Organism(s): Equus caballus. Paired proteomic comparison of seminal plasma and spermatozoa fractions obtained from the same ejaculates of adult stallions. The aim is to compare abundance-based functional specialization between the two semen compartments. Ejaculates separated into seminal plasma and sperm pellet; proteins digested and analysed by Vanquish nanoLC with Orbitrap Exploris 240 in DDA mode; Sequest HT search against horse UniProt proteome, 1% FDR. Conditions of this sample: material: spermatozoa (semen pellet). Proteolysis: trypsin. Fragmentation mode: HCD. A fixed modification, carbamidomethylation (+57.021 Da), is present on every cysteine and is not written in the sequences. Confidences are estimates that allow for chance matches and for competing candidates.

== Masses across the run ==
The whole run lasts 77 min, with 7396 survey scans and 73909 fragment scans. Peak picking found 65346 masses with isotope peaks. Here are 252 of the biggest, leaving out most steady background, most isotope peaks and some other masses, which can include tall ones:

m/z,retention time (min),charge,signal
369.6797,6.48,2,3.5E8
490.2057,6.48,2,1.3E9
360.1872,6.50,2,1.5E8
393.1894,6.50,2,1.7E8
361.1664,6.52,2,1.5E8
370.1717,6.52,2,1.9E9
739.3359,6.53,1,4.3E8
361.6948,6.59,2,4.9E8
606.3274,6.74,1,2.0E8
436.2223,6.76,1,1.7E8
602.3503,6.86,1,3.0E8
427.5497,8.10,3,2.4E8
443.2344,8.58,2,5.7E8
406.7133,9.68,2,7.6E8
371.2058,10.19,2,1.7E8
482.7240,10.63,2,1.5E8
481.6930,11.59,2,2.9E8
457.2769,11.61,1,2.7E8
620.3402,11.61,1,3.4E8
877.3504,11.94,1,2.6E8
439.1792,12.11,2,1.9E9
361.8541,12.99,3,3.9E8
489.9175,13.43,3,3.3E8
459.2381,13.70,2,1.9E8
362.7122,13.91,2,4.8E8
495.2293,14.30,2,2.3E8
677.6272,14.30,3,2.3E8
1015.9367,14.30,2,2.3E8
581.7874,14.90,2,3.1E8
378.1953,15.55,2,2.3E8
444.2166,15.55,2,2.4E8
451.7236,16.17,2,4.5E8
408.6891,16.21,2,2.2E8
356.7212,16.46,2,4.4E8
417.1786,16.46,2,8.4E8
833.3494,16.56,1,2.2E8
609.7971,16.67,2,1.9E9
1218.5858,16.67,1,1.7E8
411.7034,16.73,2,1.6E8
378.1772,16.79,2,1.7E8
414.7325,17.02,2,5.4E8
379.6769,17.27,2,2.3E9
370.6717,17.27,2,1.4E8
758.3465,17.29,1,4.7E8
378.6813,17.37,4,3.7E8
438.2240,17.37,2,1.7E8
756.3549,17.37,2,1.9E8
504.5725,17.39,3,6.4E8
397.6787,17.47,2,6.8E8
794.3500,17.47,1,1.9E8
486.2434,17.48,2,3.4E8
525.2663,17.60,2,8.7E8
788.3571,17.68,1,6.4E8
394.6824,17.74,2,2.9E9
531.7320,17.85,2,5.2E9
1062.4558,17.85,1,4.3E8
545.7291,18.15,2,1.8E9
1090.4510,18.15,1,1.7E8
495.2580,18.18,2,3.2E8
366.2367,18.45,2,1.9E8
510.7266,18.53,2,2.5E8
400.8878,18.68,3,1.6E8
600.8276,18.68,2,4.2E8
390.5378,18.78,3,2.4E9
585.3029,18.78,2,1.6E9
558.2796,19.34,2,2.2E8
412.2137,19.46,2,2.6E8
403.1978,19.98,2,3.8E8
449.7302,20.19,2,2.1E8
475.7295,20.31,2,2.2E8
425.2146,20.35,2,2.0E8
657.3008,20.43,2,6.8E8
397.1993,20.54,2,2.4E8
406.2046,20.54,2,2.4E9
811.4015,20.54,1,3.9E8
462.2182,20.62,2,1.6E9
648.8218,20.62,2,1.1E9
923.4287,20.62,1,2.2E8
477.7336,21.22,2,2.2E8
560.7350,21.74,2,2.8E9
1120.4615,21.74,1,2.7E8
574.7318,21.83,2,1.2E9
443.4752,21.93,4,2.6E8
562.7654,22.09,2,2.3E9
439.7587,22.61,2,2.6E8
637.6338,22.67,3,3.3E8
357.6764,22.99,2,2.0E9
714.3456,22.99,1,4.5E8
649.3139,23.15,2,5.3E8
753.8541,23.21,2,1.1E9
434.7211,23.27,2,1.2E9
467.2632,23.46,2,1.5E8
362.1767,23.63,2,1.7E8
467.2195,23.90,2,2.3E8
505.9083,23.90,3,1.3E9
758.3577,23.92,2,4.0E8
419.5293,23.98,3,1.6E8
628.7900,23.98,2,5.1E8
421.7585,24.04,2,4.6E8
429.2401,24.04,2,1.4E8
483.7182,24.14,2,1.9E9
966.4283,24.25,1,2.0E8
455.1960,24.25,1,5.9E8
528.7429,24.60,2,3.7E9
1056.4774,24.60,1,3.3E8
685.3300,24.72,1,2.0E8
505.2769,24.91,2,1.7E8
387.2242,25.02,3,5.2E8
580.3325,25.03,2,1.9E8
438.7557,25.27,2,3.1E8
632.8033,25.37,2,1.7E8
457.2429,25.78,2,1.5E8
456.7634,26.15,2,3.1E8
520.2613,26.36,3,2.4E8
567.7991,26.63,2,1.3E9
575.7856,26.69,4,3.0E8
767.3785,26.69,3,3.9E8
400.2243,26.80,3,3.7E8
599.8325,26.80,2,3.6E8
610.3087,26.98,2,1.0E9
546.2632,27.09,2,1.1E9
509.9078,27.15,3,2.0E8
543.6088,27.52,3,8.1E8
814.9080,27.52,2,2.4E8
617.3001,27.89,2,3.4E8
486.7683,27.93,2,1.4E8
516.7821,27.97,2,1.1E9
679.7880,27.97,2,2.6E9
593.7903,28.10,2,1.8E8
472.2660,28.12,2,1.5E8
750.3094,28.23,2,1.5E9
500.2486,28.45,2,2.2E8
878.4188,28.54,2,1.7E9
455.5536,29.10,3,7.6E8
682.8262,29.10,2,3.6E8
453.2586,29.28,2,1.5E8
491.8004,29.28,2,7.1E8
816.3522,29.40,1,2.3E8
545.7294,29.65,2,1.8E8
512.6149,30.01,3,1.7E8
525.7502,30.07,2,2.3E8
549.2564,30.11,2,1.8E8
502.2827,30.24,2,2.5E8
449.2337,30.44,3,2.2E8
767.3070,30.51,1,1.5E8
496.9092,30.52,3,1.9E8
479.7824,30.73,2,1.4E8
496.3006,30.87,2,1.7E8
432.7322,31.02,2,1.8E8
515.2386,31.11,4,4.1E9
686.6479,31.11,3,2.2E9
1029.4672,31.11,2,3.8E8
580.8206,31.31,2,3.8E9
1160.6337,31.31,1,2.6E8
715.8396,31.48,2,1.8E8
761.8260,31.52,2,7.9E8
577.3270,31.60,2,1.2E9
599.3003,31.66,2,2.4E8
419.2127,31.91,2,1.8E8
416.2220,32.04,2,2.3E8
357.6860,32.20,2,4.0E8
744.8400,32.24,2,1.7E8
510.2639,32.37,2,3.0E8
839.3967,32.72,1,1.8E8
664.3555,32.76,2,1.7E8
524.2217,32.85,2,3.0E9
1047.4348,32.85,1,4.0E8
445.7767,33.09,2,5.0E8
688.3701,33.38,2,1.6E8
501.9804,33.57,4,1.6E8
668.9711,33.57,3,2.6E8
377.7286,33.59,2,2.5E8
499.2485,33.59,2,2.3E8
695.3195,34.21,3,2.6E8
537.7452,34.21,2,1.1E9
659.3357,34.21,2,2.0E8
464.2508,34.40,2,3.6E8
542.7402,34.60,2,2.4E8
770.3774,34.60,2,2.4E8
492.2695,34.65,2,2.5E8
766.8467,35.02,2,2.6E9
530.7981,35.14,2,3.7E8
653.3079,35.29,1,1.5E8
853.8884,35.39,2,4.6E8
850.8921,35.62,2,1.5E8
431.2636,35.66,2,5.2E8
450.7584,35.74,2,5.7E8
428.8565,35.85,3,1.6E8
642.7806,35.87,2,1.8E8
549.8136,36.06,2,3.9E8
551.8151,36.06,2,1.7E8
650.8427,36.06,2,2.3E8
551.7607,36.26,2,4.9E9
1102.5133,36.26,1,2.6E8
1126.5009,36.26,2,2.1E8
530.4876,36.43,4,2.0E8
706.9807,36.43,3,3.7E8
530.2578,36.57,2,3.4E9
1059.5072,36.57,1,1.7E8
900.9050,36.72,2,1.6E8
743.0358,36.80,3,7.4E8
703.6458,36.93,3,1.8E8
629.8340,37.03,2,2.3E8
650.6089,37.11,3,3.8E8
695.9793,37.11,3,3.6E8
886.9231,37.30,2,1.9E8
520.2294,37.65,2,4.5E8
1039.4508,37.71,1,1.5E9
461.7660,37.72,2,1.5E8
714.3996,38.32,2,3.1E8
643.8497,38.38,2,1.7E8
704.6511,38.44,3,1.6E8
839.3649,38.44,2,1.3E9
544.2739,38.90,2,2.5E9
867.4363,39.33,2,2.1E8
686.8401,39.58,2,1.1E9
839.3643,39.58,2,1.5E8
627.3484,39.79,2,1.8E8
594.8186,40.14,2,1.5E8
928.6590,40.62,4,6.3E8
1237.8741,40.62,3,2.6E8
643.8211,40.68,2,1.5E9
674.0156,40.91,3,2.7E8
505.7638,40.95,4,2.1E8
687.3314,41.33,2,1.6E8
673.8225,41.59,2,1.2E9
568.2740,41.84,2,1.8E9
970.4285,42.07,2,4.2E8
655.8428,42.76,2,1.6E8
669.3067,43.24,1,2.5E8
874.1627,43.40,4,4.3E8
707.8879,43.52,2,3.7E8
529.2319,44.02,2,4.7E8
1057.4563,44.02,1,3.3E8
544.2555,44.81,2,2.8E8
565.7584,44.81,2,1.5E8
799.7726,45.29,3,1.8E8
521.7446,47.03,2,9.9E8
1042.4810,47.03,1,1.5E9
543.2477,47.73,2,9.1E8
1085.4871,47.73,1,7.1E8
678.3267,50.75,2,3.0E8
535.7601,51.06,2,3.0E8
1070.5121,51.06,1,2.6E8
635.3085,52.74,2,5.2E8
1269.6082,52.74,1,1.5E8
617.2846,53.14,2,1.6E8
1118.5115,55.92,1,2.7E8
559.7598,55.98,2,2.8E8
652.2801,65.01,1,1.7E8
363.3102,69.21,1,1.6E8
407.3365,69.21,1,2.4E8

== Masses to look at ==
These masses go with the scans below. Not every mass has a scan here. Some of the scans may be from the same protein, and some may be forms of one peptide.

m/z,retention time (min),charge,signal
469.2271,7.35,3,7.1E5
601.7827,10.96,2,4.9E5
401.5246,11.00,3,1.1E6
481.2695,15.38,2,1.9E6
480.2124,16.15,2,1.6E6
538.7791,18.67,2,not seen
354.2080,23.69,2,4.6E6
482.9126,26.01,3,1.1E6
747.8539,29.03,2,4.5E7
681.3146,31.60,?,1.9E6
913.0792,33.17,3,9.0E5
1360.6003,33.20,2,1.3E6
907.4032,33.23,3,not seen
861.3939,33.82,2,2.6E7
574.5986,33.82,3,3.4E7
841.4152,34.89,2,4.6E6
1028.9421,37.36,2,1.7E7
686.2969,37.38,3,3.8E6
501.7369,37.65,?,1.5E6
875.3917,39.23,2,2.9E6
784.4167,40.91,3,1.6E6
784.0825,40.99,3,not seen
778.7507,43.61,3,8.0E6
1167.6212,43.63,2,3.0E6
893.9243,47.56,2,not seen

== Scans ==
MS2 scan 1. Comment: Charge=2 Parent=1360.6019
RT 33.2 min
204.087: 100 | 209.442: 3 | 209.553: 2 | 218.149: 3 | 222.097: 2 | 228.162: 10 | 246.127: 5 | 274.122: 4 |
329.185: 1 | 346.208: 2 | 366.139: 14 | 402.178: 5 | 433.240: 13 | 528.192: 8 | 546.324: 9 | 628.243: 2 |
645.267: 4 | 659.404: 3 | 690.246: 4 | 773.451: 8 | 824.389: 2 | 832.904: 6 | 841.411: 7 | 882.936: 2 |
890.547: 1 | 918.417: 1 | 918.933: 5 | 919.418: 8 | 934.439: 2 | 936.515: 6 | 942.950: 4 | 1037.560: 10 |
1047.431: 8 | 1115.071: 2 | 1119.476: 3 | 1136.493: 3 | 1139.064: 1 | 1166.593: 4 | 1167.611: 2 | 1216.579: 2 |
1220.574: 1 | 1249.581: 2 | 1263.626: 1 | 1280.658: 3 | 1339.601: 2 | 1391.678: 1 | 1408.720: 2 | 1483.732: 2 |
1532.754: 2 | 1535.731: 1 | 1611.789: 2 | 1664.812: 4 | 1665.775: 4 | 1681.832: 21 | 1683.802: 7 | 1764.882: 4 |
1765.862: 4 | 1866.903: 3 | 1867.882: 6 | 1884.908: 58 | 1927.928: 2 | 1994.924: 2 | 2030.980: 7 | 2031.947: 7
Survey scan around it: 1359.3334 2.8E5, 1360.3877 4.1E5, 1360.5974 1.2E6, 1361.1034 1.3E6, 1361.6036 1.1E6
Peak identities:
204.087,oxonium HexNAc
218.149,y2
246.127,a2
274.122,b2
329.185,y3-NH3
346.208,y3
366.139,oxonium HexHexNAc
402.178,b3
433.240,y4
528.192,oxonium Hex2HexNAc
546.324,y5
628.243,b5-NH3
645.267,b5
659.404,y6
773.451,y7
841.411,Y0 2+
936.515,y8
942.950,Y1 2+
1037.560,y9
1119.476,b9-NH3
1136.493,b9
1166.593,y10
1249.581,b10
1263.626,y11-NH3
1280.658,y11
1391.678,y12-NH3
1408.720,y12
1535.731,b13
1681.832,Y0
1884.908,Y1
2030.980,Y1+Fuc
First choice: CLQN(HexNAc2Hex3Fuc1)ETYNILSQAK, very likely
From: Acrosin-binding protein (ACRBP, A0A9L0R2I4)

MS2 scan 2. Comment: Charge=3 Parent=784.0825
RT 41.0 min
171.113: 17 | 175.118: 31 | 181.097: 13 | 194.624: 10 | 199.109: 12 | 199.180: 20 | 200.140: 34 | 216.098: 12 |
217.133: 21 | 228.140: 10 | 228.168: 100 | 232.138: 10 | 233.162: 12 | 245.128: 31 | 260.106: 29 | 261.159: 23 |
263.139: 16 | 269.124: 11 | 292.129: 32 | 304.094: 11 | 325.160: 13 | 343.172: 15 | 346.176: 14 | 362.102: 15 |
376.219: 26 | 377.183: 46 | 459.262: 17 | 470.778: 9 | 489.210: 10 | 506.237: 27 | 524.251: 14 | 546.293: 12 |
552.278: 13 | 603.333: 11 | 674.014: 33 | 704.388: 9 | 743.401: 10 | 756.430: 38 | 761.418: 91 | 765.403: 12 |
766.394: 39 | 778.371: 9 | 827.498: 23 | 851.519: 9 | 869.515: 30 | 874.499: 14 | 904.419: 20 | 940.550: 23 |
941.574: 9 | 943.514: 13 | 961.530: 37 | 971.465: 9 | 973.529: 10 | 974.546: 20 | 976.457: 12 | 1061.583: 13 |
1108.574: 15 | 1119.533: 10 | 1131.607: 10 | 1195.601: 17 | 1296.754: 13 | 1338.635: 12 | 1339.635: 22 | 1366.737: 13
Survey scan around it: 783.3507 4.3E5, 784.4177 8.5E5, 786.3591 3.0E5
Peak identities:
171.113,a2
181.097,b2-H2O
199.109,b2
200.140,y2-H2O
346.176,b3
376.219,y4
459.262,b4
546.293,b5
704.388,y7
743.401,y8-H2O
756.430,b7
761.418,y8
869.515,b8
874.499,y9
940.550,b9
943.514,y10-H2O
961.530,y10
1108.574,y11
1131.607,y12-CH4SO
1195.601,y12
First choice: TPFISPLLASQSM(ox)SIGTQVGTAK, near certain
From: Acrosin-binding protein (ACRBP, A0A9L0R2I4)

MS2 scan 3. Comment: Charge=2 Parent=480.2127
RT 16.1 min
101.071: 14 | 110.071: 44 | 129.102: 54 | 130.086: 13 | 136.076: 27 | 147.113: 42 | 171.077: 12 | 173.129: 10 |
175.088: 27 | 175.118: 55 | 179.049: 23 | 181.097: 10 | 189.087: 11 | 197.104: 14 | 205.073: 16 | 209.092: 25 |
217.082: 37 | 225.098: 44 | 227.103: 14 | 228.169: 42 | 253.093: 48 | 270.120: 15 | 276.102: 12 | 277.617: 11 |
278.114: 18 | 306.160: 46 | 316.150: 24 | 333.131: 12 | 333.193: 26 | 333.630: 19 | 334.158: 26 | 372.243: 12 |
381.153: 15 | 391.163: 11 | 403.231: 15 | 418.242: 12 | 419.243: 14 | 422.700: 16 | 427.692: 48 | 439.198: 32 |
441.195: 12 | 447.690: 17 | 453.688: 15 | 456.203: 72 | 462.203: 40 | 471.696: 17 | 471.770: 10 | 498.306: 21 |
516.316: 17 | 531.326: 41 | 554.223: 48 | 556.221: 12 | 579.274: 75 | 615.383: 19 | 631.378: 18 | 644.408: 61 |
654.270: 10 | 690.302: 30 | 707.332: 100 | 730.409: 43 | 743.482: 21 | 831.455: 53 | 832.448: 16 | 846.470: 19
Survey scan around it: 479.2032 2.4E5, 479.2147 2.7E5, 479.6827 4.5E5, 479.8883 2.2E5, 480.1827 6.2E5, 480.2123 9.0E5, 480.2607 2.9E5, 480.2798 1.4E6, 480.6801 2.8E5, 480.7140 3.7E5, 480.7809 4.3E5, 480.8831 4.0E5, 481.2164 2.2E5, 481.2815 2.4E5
Peak identities:
101.071,imm(Q)
110.071,imm(H)
175.118,y1
225.098,a2
253.093,b2
306.160,y2
381.153,b3
419.243,y3
422.700,y6 2+
471.696,precursor-NH3 2+
579.274,y4
654.270,b5
690.302,y5-NH3
707.332,y5
First choice: (fo)-SHQCLMR, likely or S(fo)HQCLMR, long shot
These differ only in where the modification sits.
From: Acrosin-binding protein (ACRBP, A0A9L0R2I4)

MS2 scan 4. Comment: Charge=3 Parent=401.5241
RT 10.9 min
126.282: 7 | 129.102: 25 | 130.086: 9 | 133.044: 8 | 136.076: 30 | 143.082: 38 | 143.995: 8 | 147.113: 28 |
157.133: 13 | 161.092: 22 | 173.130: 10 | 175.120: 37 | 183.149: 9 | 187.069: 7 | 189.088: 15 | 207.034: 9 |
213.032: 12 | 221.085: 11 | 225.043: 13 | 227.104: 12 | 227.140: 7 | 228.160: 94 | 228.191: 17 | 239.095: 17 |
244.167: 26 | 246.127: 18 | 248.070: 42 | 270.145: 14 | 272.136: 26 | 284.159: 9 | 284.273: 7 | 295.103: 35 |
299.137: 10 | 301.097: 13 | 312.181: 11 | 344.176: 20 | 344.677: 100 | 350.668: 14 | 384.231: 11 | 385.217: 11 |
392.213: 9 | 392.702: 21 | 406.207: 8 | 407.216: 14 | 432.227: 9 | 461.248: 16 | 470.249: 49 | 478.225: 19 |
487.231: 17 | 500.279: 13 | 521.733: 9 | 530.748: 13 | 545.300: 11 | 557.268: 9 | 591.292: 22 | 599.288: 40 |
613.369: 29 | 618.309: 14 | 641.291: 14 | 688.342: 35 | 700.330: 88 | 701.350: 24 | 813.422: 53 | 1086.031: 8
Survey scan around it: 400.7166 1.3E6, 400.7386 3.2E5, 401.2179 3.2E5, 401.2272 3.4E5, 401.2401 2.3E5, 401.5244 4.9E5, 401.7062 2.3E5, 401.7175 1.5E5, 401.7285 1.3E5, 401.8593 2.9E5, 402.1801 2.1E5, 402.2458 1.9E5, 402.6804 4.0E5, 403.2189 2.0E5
Peak identities:
133.044,imm(C(cam))
143.082,b2
175.120,y1
312.181,y2
350.668,y6 2+
407.216,y7 2+
470.249,y4
478.225,y8-H2O 2+
487.231,y8 2+
521.733,y9-H2O 2+
530.748,y9 2+
557.268,y10-H2O 2+
599.288,y5
700.330,y6
813.422,y7
First choice: AASCLTEGTHR, near certain
From: NIF3-like protein 1 (NIF3L1, A0A9L0SA75)

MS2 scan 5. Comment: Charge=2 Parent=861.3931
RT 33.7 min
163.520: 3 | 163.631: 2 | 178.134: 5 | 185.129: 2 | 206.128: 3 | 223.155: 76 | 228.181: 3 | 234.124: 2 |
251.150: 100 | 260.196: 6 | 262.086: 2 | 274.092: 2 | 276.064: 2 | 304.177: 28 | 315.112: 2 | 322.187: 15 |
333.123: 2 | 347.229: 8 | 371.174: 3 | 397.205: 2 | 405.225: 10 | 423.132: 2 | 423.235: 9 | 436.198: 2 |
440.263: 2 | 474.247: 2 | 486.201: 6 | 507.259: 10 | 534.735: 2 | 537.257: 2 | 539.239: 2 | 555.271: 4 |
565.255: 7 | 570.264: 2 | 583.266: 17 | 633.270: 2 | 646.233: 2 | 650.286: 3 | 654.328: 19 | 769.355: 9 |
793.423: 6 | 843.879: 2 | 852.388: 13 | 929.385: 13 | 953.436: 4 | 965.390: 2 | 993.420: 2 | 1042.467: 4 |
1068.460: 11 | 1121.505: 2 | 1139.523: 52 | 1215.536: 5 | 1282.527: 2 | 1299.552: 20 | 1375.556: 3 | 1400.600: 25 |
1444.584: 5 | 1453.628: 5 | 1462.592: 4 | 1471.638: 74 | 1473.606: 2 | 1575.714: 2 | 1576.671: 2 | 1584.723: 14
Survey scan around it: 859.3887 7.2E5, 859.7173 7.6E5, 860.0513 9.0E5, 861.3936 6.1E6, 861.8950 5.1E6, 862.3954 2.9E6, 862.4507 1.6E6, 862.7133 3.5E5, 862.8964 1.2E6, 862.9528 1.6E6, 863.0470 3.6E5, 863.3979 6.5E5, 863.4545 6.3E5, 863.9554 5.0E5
Peak identities:
185.129,internal LA
223.155,a2
251.150,b2
260.196,y2
262.086,internal TC
276.064,internal CD
304.177,b3-H2O
315.112,internal ATC-H2O
322.187,b3
333.123,internal ATC
347.229,y3
371.174,internal CPL
397.205,b7 2+
405.225,b4-H2O
423.132,internal CDF
423.235,b4
486.201,internal PLCD
507.259,y4
534.735,b9 2+
555.271,a5
565.255,b5-H2O
570.264,y9 2+
583.266,b5
633.270,internal PLCDF
650.286,y10 2+
654.328,y5
769.355,y6
852.388,precursor-H2O 2+
929.385,y7
953.436,b8
1042.467,y8
1068.460,b9
1121.505,y9-H2O
1139.523,y9
1215.536,b10
1282.527,y10-NH3
1299.552,y10
1375.556,b11
1400.600,y11
1444.584,b12-H2O
1453.628,y12-H2O
1462.592,b12
1471.638,y12
1584.723,y13
First choice: HLATCPLCDFCSLK, near certain
From: Acrosin-binding protein (ACRBP, A0A9L0R2I4)

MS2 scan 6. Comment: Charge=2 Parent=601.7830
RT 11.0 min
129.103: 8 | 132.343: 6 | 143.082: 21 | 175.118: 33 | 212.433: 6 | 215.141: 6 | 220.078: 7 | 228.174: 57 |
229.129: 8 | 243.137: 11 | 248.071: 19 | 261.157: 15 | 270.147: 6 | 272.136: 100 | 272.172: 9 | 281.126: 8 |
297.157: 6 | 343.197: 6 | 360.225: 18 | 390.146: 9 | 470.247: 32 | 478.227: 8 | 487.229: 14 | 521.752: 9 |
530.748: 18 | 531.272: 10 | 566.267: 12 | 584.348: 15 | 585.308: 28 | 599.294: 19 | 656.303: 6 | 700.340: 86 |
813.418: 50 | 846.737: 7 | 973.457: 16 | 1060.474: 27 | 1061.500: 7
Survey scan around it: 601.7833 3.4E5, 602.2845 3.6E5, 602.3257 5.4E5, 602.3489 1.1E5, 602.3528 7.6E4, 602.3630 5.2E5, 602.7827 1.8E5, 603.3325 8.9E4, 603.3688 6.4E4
Same neutral mass as scan 4, in a different charge state and at about the same time. Recurring here: scan 4's b2, y1, y4, y5, y6, y7, y8 2+ and y9 2+.
Peak identities:
143.082,b2
175.118,y1
215.141,internal LT
220.078,internal SC-CO
248.071,internal SC
390.146,b4
470.247,y4
478.227,y8-H2O 2+
487.229,y8 2+
530.748,y9 2+
566.267,y10 2+
599.294,y5
700.340,y6
813.418,y7
973.457,y8
1060.474,y9
First choice: AASCLTEGTHR, near certain
From: NIF3-like protein 1 (NIF3L1, A0A9L0SA75)

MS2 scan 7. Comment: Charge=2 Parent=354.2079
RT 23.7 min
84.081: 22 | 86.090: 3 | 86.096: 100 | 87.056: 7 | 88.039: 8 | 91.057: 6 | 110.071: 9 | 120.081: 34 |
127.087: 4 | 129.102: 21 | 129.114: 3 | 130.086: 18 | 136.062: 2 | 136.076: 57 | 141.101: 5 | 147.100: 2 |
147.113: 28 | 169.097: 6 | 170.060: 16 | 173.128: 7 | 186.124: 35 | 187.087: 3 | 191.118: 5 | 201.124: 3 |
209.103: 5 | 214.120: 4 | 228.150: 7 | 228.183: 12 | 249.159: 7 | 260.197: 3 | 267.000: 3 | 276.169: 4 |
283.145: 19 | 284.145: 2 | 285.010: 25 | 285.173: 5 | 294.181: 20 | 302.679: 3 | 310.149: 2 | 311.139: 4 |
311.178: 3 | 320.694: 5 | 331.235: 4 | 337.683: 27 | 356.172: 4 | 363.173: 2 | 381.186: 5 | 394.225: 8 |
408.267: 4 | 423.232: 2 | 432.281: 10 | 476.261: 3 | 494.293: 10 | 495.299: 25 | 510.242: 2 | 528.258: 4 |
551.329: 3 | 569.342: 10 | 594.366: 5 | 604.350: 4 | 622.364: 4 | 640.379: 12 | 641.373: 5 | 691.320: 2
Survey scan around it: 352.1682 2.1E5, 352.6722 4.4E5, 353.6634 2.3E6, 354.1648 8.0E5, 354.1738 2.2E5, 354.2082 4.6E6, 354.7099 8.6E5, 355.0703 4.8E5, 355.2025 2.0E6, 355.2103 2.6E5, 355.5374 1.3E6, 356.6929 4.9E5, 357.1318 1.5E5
Peak identities:
84.081,imm(K-NH3)
86.096,imm(L/I)
120.081,imm(F)
129.102,a2
130.086,y1-NH3
147.113,y1
173.128,internal SL-CO
186.124,a3
201.124,internal SL
214.120,b3
276.169,y2-H2O
283.145,b4-H2O
294.181,y2
494.293,y4
551.329,y5
First choice: GVGSLFK, likely
From: Guanylate binding protein family member 6 (GBP6, A0A3Q2LTG3), if the peptide is right

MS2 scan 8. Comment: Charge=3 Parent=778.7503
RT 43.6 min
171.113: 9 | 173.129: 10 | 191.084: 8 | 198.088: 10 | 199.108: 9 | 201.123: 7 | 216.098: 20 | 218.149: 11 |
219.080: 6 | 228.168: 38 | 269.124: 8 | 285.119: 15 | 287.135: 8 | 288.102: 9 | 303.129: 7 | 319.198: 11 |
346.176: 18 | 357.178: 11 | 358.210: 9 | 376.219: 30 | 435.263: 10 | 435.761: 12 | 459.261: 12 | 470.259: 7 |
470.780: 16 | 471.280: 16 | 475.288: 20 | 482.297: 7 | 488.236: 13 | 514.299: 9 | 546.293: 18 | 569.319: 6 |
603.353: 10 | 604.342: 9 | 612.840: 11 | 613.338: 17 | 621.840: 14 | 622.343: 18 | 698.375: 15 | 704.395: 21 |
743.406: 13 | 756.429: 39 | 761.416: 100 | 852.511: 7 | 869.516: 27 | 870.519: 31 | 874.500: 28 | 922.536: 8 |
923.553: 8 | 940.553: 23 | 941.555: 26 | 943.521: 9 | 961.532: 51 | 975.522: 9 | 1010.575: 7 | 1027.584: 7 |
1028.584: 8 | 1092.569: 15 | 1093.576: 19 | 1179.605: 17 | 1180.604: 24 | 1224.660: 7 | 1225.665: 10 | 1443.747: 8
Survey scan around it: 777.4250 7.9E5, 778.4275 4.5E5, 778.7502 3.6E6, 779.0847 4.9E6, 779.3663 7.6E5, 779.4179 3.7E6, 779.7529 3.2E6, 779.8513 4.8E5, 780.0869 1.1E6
Relative to scan 2, this peptide measures about 16.00 Da lighter. Recurring here: scan 2's b7, b8, b9, y4, y7, y8, y9 and y10. Moved by the same mass: scan 2's y11 to 1092.569, y12 to 1179.605.
Peak identities:
171.113,a2
191.084,internal SM-CO
198.088,internal SQ-H2O
199.108,b2
201.123,y2-NH3
216.098,internal SQ
218.149,y2
219.080,internal SM
269.124,internal ASQ-H2O
285.119,internal SQS-H2O
287.135,internal ASQ
303.129,internal SQS
319.198,y3
346.176,b3
358.210,y4-H2O
376.219,y4
459.261,b4
475.288,y5
482.297,internal PLLAS
546.293,b5
704.395,y7
743.406,y8-H2O
756.429,b7
761.416,y8
869.516,b8
874.500,y9
922.536,b9-H2O
940.553,b9
941.555,b9 13C
943.521,y10-H2O
961.532,y10
1027.584,b10
1028.584,b10 13C
1092.569,y11
1093.576,y11 13C
1179.605,y12
1180.604,y12 13C
1224.660,b12-H2O
1225.665,b12-H2O 13C
First choice: TPFISPLLASQSMSIGTQVGTAK, near certain
From: Acrosin-binding protein (ACRBP, A0A9L0R2I4)

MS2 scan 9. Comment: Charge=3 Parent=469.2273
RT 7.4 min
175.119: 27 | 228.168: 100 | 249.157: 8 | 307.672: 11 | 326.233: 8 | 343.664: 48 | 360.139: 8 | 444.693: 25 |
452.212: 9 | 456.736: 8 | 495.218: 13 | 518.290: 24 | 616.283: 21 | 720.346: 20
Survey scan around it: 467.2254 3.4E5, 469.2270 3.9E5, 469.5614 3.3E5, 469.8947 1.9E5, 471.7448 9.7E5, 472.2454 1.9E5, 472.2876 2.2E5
Peak identities:
175.119,y1
343.664,b5 2+
444.693,b7 2+
495.218,b8 2+
518.290,y4
616.283,b10 2+
720.346,y6
First choice: RREEDSDTLER, very likely
From: Tetraspanin (CD82, F7C8R2)

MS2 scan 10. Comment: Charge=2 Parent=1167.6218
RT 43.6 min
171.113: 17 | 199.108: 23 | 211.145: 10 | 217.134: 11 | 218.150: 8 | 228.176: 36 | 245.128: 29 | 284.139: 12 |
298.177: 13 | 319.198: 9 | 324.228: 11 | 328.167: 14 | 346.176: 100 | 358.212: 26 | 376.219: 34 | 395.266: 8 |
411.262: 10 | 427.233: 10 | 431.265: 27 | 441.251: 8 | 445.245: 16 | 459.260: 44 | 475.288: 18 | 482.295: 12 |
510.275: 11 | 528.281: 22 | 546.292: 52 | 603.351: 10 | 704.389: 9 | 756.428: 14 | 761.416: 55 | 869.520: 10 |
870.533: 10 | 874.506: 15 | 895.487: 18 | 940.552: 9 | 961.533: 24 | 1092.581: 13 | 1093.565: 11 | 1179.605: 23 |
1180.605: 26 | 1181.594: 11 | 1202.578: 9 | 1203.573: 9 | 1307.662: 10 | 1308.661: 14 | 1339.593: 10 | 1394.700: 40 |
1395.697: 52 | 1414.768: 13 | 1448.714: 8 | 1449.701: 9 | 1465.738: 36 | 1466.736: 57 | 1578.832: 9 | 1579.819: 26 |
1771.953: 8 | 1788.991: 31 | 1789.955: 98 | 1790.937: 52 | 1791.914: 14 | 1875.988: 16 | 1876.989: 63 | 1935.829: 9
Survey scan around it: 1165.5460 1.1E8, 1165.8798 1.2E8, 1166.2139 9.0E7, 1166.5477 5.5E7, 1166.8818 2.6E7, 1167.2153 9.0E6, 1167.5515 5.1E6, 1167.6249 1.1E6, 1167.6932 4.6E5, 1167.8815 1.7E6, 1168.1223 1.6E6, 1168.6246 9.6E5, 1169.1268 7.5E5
Same neutral mass as scan 8, in a different charge state and at about the same time. Recurring here: that scan's y4, y5, y7, y8, y9, y10, y11 and y12.
Peak identities:
171.113,a2
199.108,b2
211.145,internal PL
217.134,internal PF-CO
218.150,y2
245.128,internal PF
298.177,internal ISP
319.198,y3
324.228,internal PLL
328.167,b3-H2O
346.176,b3
358.212,y4-H2O
376.219,y4
395.266,internal PLLA
411.262,internal ISPL
431.265,a4
441.251,b4-H2O
445.245,internal PFIS
459.260,b4
475.288,y5
482.295,internal PLLAS
528.281,b5-H2O
546.292,b5
603.351,y6
704.389,y7
756.428,b7
761.416,y8
869.520,b8
874.506,y9
940.552,b9
961.533,y10
1092.581,y11
1179.605,y12
1180.605,y12 13C
1307.662,y13
1308.661,y13 13C
1394.700,y14
1395.697,y14 13C
1448.714,y15-NH3
1465.738,y15
1466.736,y15 13C
1578.832,y16
1875.988,y19
First choice: TPFISPLLASQSMSIGTQVGTAK, near certain
From: Acrosin-binding protein (ACRBP, A0A9L0R2I4)

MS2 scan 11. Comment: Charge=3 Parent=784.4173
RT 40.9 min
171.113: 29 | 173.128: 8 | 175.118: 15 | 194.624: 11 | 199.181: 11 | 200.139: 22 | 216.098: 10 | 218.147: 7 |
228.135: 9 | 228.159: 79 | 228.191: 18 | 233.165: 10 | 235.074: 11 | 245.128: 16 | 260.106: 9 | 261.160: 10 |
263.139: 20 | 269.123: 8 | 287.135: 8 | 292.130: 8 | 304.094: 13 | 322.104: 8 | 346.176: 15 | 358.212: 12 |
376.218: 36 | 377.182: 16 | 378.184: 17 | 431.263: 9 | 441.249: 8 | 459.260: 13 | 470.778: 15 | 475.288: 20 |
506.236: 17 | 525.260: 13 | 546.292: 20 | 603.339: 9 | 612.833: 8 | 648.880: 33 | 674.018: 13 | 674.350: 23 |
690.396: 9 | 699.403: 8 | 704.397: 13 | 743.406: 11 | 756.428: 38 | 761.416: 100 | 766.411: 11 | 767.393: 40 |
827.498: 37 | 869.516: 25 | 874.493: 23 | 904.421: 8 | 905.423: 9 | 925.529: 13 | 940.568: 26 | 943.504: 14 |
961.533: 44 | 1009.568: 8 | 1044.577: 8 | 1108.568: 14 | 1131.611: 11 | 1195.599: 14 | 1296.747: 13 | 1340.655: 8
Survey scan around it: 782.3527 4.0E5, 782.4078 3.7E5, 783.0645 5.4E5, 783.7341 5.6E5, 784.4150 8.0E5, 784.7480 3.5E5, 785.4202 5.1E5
Peak identities:
171.113,a2
200.139,y2-H2O
216.098,internal SQ
218.147,y2
228.135,internal QV
233.165,internal FI-CO
235.074,internal SM(ox)
245.128,internal PF
261.160,internal FI
269.123,internal ASQ-H2O
287.135,internal ASQ
304.094,internal SM(ox)S-H2O
322.104,internal SM(ox)S
346.176,b3
358.212,y4-H2O
376.218,y4
431.263,a4
441.249,b4-H2O
459.260,b4
475.288,y5
546.292,b5
603.339,y6
704.397,y7
743.406,y8-H2O
756.428,b7
761.416,y8
869.516,b8
874.493,y9
961.533,y10
1009.568,b10-H2O
1108.568,y11
1195.599,y12
First choice: TPFISPLLASQSM(ox)SIGTQVGTAK selected as M+1, near certain
From: Acrosin-binding protein (ACRBP, A0A9L0R2I4)

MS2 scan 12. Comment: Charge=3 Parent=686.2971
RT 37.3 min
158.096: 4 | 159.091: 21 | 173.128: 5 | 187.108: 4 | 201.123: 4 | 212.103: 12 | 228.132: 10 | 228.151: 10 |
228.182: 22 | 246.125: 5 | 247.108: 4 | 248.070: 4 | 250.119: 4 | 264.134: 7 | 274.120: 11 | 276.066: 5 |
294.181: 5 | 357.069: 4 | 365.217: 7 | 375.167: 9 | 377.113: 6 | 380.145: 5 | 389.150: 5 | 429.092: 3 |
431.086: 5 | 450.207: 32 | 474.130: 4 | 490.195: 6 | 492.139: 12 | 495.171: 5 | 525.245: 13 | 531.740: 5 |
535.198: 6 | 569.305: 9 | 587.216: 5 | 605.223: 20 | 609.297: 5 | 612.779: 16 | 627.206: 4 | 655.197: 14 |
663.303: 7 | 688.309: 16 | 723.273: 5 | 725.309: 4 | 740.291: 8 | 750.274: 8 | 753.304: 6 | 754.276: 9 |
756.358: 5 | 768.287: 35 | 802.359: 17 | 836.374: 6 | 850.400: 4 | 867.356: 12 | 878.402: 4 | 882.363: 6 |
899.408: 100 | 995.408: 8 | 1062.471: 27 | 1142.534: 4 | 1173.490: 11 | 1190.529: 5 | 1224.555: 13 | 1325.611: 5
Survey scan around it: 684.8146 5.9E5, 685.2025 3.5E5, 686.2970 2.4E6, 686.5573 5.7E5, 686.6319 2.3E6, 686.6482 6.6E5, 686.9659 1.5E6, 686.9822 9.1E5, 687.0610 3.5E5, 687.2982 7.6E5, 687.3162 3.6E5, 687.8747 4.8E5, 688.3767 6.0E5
Peak identities:
212.103,internal PN
228.132,internal VQ
246.125,a2
248.070,internal CD-CO
274.120,b2
276.066,internal CD
294.181,y2
365.217,y3
375.167,internal YPN
377.113,internal CDT
380.145,internal TDY
389.150,b3
450.207,y7 2+
490.195,b4
492.139,internal CDTD
495.171,internal DTDY
525.245,y4
531.740,y8 2+
535.198,internal PNYC
587.216,b5-H2O
605.223,b5
688.309,y5
740.291,a6
750.274,b6-H2O
753.304,internal PNYCAF
768.287,b6
802.359,y6
867.356,b7
899.408,y7
995.408,b8
1062.471,y8
1173.490,y9-NH3
1190.529,y9
First choice: ICDTDYVQYPNYCAFK, near certain
From: Acrosin-binding protein (ACRBP, A0A9L0R2I4)

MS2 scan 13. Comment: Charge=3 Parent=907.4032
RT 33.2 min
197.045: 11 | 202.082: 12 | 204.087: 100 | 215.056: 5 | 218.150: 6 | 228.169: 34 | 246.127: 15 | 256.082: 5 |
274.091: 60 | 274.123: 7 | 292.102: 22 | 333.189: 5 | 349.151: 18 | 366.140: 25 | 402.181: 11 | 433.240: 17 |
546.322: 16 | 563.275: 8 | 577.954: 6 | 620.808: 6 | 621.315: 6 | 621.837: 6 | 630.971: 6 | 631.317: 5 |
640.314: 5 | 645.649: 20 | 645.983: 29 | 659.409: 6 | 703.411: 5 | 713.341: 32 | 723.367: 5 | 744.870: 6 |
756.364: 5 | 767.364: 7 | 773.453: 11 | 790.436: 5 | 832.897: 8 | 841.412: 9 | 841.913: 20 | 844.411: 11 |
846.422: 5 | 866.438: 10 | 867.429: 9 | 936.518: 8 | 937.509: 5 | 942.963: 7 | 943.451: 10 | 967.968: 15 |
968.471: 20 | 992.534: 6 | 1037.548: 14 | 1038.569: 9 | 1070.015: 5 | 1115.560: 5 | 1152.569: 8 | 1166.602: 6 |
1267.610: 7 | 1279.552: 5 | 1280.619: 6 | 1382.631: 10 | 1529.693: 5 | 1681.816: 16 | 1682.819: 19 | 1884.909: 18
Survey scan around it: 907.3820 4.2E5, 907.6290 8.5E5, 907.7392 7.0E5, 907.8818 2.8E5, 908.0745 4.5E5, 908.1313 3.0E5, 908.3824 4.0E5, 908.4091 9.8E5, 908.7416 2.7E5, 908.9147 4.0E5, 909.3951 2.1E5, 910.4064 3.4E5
Peak identities:
204.087,oxonium HexNAc
218.150,y2
246.127,a2
274.123,b2
366.140,oxonium HexHexNAc
402.181,b3
433.240,y4
546.322,y5
659.409,y6
773.453,y7
841.412,Y0 2+
936.518,y8
942.963,Y1 2+
1037.548,y9
1166.602,y10
1681.816,Y0
1682.819,Y0 13C
1884.909,Y1
First choice: CLQNETYNILSQAK plus an N-glycan near 1038 Da; its composition is open, very likely
From: Acrosin-binding protein (ACRBP, A0A9L0R2I4)

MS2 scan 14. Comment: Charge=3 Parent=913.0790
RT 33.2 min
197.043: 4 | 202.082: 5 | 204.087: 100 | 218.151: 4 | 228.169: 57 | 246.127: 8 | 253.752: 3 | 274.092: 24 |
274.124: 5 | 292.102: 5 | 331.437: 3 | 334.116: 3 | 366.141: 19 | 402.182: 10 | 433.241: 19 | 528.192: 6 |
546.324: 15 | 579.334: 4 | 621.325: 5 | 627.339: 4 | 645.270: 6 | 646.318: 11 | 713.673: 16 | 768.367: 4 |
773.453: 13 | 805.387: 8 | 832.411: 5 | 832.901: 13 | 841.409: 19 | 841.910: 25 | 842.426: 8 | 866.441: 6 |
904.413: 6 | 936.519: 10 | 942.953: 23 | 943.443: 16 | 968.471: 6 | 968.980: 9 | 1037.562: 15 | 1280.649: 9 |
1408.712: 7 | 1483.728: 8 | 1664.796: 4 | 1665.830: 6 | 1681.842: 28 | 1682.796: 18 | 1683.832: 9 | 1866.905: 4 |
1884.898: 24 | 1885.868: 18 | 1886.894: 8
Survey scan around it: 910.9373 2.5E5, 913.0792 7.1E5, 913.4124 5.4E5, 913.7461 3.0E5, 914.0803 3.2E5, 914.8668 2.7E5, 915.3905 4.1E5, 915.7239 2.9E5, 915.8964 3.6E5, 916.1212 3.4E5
Peak identities:
204.087,oxonium HexNAc
218.151,y2
246.127,a2
274.124,b2
366.141,oxonium HexHexNAc
402.182,b3
433.241,y4
528.192,oxonium Hex2HexNAc
546.324,y5
645.270,b5
773.453,y7
841.409,Y0 2+
841.910,Y0 2+ 13C
936.519,y8
942.953,Y1 2+
1037.562,y9
1280.649,y11
1408.712,y12
1681.842,Y0
1884.898,Y1
First choice: CLQNETYNILSQAK plus an N-glycan near 1054 Da; its composition is open, taking the precursor as the M+1 isotope peak, very likely
From: Acrosin-binding protein (ACRBP, A0A9L0R2I4)

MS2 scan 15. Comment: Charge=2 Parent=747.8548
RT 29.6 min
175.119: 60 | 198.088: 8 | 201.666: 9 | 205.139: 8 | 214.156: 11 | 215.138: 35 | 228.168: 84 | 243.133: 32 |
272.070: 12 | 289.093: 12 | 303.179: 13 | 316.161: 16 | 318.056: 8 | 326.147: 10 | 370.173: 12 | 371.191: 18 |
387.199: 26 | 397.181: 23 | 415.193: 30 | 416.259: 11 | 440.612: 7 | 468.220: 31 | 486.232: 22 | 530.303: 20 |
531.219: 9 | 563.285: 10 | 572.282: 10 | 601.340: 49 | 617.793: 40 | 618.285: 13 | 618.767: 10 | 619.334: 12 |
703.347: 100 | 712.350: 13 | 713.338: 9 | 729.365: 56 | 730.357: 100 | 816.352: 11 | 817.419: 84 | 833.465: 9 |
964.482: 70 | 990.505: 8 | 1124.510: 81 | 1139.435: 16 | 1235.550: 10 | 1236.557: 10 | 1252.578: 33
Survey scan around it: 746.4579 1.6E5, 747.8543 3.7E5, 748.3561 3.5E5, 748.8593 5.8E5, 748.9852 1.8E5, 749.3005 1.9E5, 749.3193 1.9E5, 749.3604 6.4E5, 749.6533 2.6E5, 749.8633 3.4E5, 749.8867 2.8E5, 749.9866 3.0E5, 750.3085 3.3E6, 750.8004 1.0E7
Peak identities:
175.119,y1
215.138,a2
243.133,b2
289.093,internal QC
303.179,y2
371.191,b3
416.259,y3
530.303,y4
531.219,b4
601.340,y5
617.793,y10-H2O 2+
618.285,y10-NH3 2+
817.419,y7
964.482,y8
1124.510,y9
1235.550,y10-NH3
1236.557,y10-NH3 13C
1252.578,y10
First choice: LEQCFSEANLQR, near certain
From: Acrosin-binding protein (ACRBP, A0A9L0R2I4)

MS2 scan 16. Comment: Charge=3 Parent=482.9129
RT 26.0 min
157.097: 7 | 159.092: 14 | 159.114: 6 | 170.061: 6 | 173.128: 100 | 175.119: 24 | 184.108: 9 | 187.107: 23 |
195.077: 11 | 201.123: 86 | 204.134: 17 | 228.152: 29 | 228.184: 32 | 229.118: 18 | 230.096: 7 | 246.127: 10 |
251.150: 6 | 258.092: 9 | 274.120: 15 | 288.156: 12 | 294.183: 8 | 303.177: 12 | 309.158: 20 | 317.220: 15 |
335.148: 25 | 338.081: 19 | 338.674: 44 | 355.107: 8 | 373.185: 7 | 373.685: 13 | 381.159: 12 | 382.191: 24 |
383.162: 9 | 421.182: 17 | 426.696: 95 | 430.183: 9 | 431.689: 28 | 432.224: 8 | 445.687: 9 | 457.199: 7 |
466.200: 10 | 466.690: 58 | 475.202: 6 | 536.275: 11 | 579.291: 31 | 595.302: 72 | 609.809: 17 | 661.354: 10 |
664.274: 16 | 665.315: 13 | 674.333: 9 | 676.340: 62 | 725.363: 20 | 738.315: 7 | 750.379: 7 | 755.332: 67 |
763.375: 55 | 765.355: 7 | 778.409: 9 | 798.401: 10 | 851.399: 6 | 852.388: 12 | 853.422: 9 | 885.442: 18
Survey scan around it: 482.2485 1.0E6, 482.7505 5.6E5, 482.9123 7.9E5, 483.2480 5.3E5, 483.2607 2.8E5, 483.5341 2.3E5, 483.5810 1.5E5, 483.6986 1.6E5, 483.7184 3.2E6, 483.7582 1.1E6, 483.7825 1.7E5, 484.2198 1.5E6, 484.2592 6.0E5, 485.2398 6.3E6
Peak identities:
159.114,y3 2+
187.107,y2-NH3
201.123,a2
204.134,y2
229.118,b2
317.220,y3
536.275,y10 2+
609.809,y11 2+
661.354,y6
674.333,y12 2+
798.401,y7
885.442,y8
First choice: VEFSVSHTQDLGK, near certain
From: NIF3-like protein 1 (NIF3L1, A0A9L0SA75)

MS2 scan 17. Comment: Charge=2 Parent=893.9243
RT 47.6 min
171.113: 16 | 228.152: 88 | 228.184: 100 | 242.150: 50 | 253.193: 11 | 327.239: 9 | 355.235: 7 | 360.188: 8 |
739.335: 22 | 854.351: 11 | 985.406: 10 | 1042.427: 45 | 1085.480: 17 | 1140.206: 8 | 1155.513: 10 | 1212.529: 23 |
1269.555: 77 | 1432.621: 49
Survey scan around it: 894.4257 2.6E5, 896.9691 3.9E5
Peak identities:
171.113,b2
242.150,b3
327.239,a4
355.235,b4
739.335,y5
985.406,y7
1042.427,y8
1155.513,y9
1212.529,y10
1269.555,y11
1432.621,y12
First choice: GLALYGGLGMDFWCAR, near certain
From: Acrosin-binding protein (ACRBP, A0A9L0R2I4)

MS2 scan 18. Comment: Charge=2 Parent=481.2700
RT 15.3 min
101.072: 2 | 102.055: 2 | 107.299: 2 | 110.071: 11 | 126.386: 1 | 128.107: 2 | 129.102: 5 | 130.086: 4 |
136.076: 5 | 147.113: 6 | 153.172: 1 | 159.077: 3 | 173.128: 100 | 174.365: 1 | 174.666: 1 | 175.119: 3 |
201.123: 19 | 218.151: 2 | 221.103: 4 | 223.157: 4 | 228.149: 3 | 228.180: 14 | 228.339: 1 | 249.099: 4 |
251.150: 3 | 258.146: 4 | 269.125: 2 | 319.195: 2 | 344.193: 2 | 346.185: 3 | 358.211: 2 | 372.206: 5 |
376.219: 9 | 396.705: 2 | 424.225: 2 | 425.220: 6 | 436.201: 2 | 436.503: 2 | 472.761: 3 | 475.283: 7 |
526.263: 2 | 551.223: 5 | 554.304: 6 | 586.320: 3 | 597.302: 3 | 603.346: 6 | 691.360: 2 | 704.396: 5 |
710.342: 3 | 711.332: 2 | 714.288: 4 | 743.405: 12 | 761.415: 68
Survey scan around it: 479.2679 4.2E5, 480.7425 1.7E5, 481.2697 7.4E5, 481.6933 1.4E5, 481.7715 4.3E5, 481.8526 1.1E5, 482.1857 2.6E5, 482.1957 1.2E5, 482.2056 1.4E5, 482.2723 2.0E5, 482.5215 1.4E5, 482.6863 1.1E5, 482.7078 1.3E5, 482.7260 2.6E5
Relative to scan 10, this peptide measures about 1372.70 Da lighter. The peaks in common include scan 10's y2, y3, y4, y5, y6, y7 and y8.
Peak identities:
101.072,imm(Q)
129.102,y1-H2O
130.086,y1-NH3
147.113,y1
159.077,internal GT
173.128,a2
201.123,b2
218.151,y2
258.146,b3
319.195,y3
358.211,y4-H2O
372.206,y8-H2O 2+
376.219,y4
472.761,precursor-NH3 2+
475.283,y5
586.320,b6
603.346,y6
704.396,y7
743.405,y8-H2O
761.415,y8
First choice: SIGTQVGTAK, near certain
From: Acrosin-binding protein (ACRBP, A0A9L0R2I4)

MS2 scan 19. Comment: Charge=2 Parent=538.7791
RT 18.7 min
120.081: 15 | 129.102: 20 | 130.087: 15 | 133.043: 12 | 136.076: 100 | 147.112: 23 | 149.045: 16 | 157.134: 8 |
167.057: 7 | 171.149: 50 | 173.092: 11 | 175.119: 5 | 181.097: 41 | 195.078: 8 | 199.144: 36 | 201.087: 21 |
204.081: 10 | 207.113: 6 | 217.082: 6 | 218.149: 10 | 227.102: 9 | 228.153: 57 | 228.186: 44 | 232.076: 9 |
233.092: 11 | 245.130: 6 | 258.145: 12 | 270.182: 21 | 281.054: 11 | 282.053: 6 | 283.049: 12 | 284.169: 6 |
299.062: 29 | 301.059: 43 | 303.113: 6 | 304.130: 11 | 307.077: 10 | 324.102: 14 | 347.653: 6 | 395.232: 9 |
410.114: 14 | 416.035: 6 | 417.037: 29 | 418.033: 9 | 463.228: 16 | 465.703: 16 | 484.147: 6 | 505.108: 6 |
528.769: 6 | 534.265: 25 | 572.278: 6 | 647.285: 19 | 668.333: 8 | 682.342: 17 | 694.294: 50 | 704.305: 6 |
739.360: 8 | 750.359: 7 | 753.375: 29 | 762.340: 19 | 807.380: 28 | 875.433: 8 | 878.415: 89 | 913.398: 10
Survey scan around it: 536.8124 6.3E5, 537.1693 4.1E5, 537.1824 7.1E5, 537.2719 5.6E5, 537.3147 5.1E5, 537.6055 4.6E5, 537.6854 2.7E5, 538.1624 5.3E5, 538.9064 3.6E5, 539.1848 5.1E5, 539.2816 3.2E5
Peak identities:
133.043,imm(C(cam))
171.149,a2
175.119,y1
199.144,b2
270.182,b3
347.653,y7 2+
463.228,y5
534.265,y6
694.294,y7
807.380,y8
878.415,y9
First choice: VVALCAGSGSR, near certain
From: NIF3-like protein 1 (NIF3L1, A0A9L0SA75)

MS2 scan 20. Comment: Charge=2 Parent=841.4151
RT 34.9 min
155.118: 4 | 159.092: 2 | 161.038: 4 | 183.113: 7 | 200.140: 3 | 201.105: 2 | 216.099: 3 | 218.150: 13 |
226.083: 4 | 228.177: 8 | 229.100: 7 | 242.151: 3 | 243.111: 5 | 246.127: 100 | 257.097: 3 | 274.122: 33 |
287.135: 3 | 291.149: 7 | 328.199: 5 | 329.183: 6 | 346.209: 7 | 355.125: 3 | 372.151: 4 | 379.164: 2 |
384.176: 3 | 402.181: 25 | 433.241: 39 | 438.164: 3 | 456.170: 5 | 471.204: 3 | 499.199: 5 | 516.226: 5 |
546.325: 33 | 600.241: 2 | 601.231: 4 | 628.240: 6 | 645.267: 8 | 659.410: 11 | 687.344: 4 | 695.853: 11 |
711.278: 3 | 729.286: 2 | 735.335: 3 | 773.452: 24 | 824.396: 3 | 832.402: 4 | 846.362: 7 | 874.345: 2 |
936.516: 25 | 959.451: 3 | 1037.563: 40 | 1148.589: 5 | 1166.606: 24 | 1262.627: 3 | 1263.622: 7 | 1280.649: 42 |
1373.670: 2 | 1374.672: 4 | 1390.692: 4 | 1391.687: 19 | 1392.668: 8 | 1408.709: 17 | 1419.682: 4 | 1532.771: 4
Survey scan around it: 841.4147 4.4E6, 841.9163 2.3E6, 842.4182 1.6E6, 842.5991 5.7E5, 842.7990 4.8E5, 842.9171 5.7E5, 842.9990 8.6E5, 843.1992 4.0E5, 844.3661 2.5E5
Peak identities:
200.140,y2-H2O
216.099,internal SQ
218.150,y2
242.151,internal LQ
243.111,internal QN
246.127,a2
274.122,b2
287.135,internal SQA
328.199,y3-H2O
329.183,y3-NH3
346.209,y3
372.151,internal QNE
379.164,internal TYN
402.181,b3
433.241,y4
499.199,b4-NH3
516.226,b4
546.325,y5
628.240,b5-NH3
645.267,b5
659.410,y6
695.853,y12-H2O 2+
729.286,b6-NH3
773.452,y7
936.516,y8
1037.563,y9
1148.589,y10-H2O
1166.606,y10
1263.622,y11-NH3
1280.649,y11
1390.692,y12-H2O
1391.687,y12-NH3
1408.709,y12
First choice: CLQNETYNILSQAK, near certain
From: Acrosin-binding protein (ACRBP, A0A9L0R2I4)

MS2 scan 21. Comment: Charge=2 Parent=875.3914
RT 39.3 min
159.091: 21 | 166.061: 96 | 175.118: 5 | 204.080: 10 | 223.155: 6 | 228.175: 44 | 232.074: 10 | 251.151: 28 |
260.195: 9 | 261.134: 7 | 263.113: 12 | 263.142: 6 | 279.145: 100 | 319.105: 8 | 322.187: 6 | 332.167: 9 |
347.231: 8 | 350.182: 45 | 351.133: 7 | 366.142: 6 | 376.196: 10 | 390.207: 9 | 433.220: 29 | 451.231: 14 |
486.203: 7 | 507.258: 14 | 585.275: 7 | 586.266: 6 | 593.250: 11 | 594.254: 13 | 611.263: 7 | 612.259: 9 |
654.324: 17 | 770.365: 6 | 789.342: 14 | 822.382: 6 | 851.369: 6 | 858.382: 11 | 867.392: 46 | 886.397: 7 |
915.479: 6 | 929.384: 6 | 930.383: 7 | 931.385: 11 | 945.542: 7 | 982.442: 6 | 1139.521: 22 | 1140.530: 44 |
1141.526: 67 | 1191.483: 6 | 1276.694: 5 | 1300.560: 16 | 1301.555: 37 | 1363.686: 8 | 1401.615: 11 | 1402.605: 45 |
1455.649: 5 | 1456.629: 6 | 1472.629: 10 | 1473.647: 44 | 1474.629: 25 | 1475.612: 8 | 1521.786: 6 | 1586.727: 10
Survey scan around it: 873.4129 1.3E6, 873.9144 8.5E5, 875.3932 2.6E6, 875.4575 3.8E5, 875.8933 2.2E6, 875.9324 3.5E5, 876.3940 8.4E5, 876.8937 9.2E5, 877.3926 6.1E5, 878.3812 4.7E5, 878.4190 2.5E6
Against scan 5, this peptide measures about 28.00 Da heavier. The peaks in common include that scan's y2, y3, y4, y5, y7 and y9. Shifted by that mass: that scan's b2 to 279.145, b3 to 350.182, b4 to 451.231, b5 to 611.263.
Peak identities:
166.061,b1
251.151,a2
260.195,y2
261.134,b2-H2O
279.145,b2
322.187,a3
332.167,b3-H2O
347.231,y3
350.182,b3
433.220,b4-H2O
451.231,b4
486.203,internal PLCD
507.258,y4
593.250,b5-H2O
611.263,b5
654.324,y5
929.384,y7
1139.521,y9
First choice: (fo)-HLATCPLCDFCSLK, very likely
From: Acrosin-binding protein (ACRBP, A0A9L0R2I4)

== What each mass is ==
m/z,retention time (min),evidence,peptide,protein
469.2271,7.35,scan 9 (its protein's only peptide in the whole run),RREEDSDTLER,CD82 (rests on one peptide)
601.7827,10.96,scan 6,AASCLTEGTHR,NIF3L1
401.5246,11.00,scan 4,AASCLTEGTHR,NIF3L1
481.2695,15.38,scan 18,SIGTQVGTAK,ACRBP
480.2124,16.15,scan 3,(fo)-SHQCLMR (site uncertain),ACRBP
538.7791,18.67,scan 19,VVALCAGSGSR,NIF3L1
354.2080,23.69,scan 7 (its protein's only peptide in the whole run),GVGSLFK (uncertain),"GBP6, if the peptide is right (rests on one peptide)"
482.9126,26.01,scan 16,VEFSVSHTQDLGK,NIF3L1
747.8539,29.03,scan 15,LEQCFSEANLQR,ACRBP
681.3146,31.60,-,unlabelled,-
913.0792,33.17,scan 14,"CLQNETYNILSQAK with an N-glycan of about 1054 Da, composition not settled, taking the precursor as the M+1 isotope peak",ACRBP
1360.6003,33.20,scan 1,CLQN(HexNAc2Hex3Fuc1)ETYNILSQAK,ACRBP
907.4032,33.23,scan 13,"CLQNETYNILSQAK with an N-glycan of about 1038 Da, composition not settled",ACRBP
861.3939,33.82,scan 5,HLATCPLCDFCSLK,ACRBP
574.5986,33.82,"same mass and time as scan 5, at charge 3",HLATCPLCDFCSLK,ACRBP
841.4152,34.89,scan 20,CLQNETYNILSQAK,ACRBP
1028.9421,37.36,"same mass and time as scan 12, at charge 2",ICDTDYVQYPNYCAFK,ACRBP
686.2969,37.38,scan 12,ICDTDYVQYPNYCAFK,ACRBP
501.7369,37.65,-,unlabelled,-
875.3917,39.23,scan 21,(fo)-HLATCPLCDFCSLK,ACRBP
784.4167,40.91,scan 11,TPFISPLLASQSM(ox)SIGTQVGTAK selected as M+1,ACRBP
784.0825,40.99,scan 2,TPFISPLLASQSM(ox)SIGTQVGTAK,ACRBP
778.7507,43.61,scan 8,TPFISPLLASQSMSIGTQVGTAK,ACRBP
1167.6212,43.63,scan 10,TPFISPLLASQSMSIGTQVGTAK,ACRBP
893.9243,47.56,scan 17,GLALYGGLGMDFWCAR,ACRBP

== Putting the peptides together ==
- Scans 1, 2, 3, 5, 8, 10, 11, 12, 13, 14, 15, 17, 18, 20 and 21: 8 peptides of Acrosin-binding protein (ACRBP, A0A9L0R2I4). These scans cover residues 501-526, 535-557, 563-578, 609-631 and 642-655 of its 676 residues.
- Scans 4, 6, 16 and 19: 3 peptides of NIF3-like protein 1 (NIF3L1, A0A9L0SA75). These scans cover residues 175-198 and 311-321 of its 394 residues.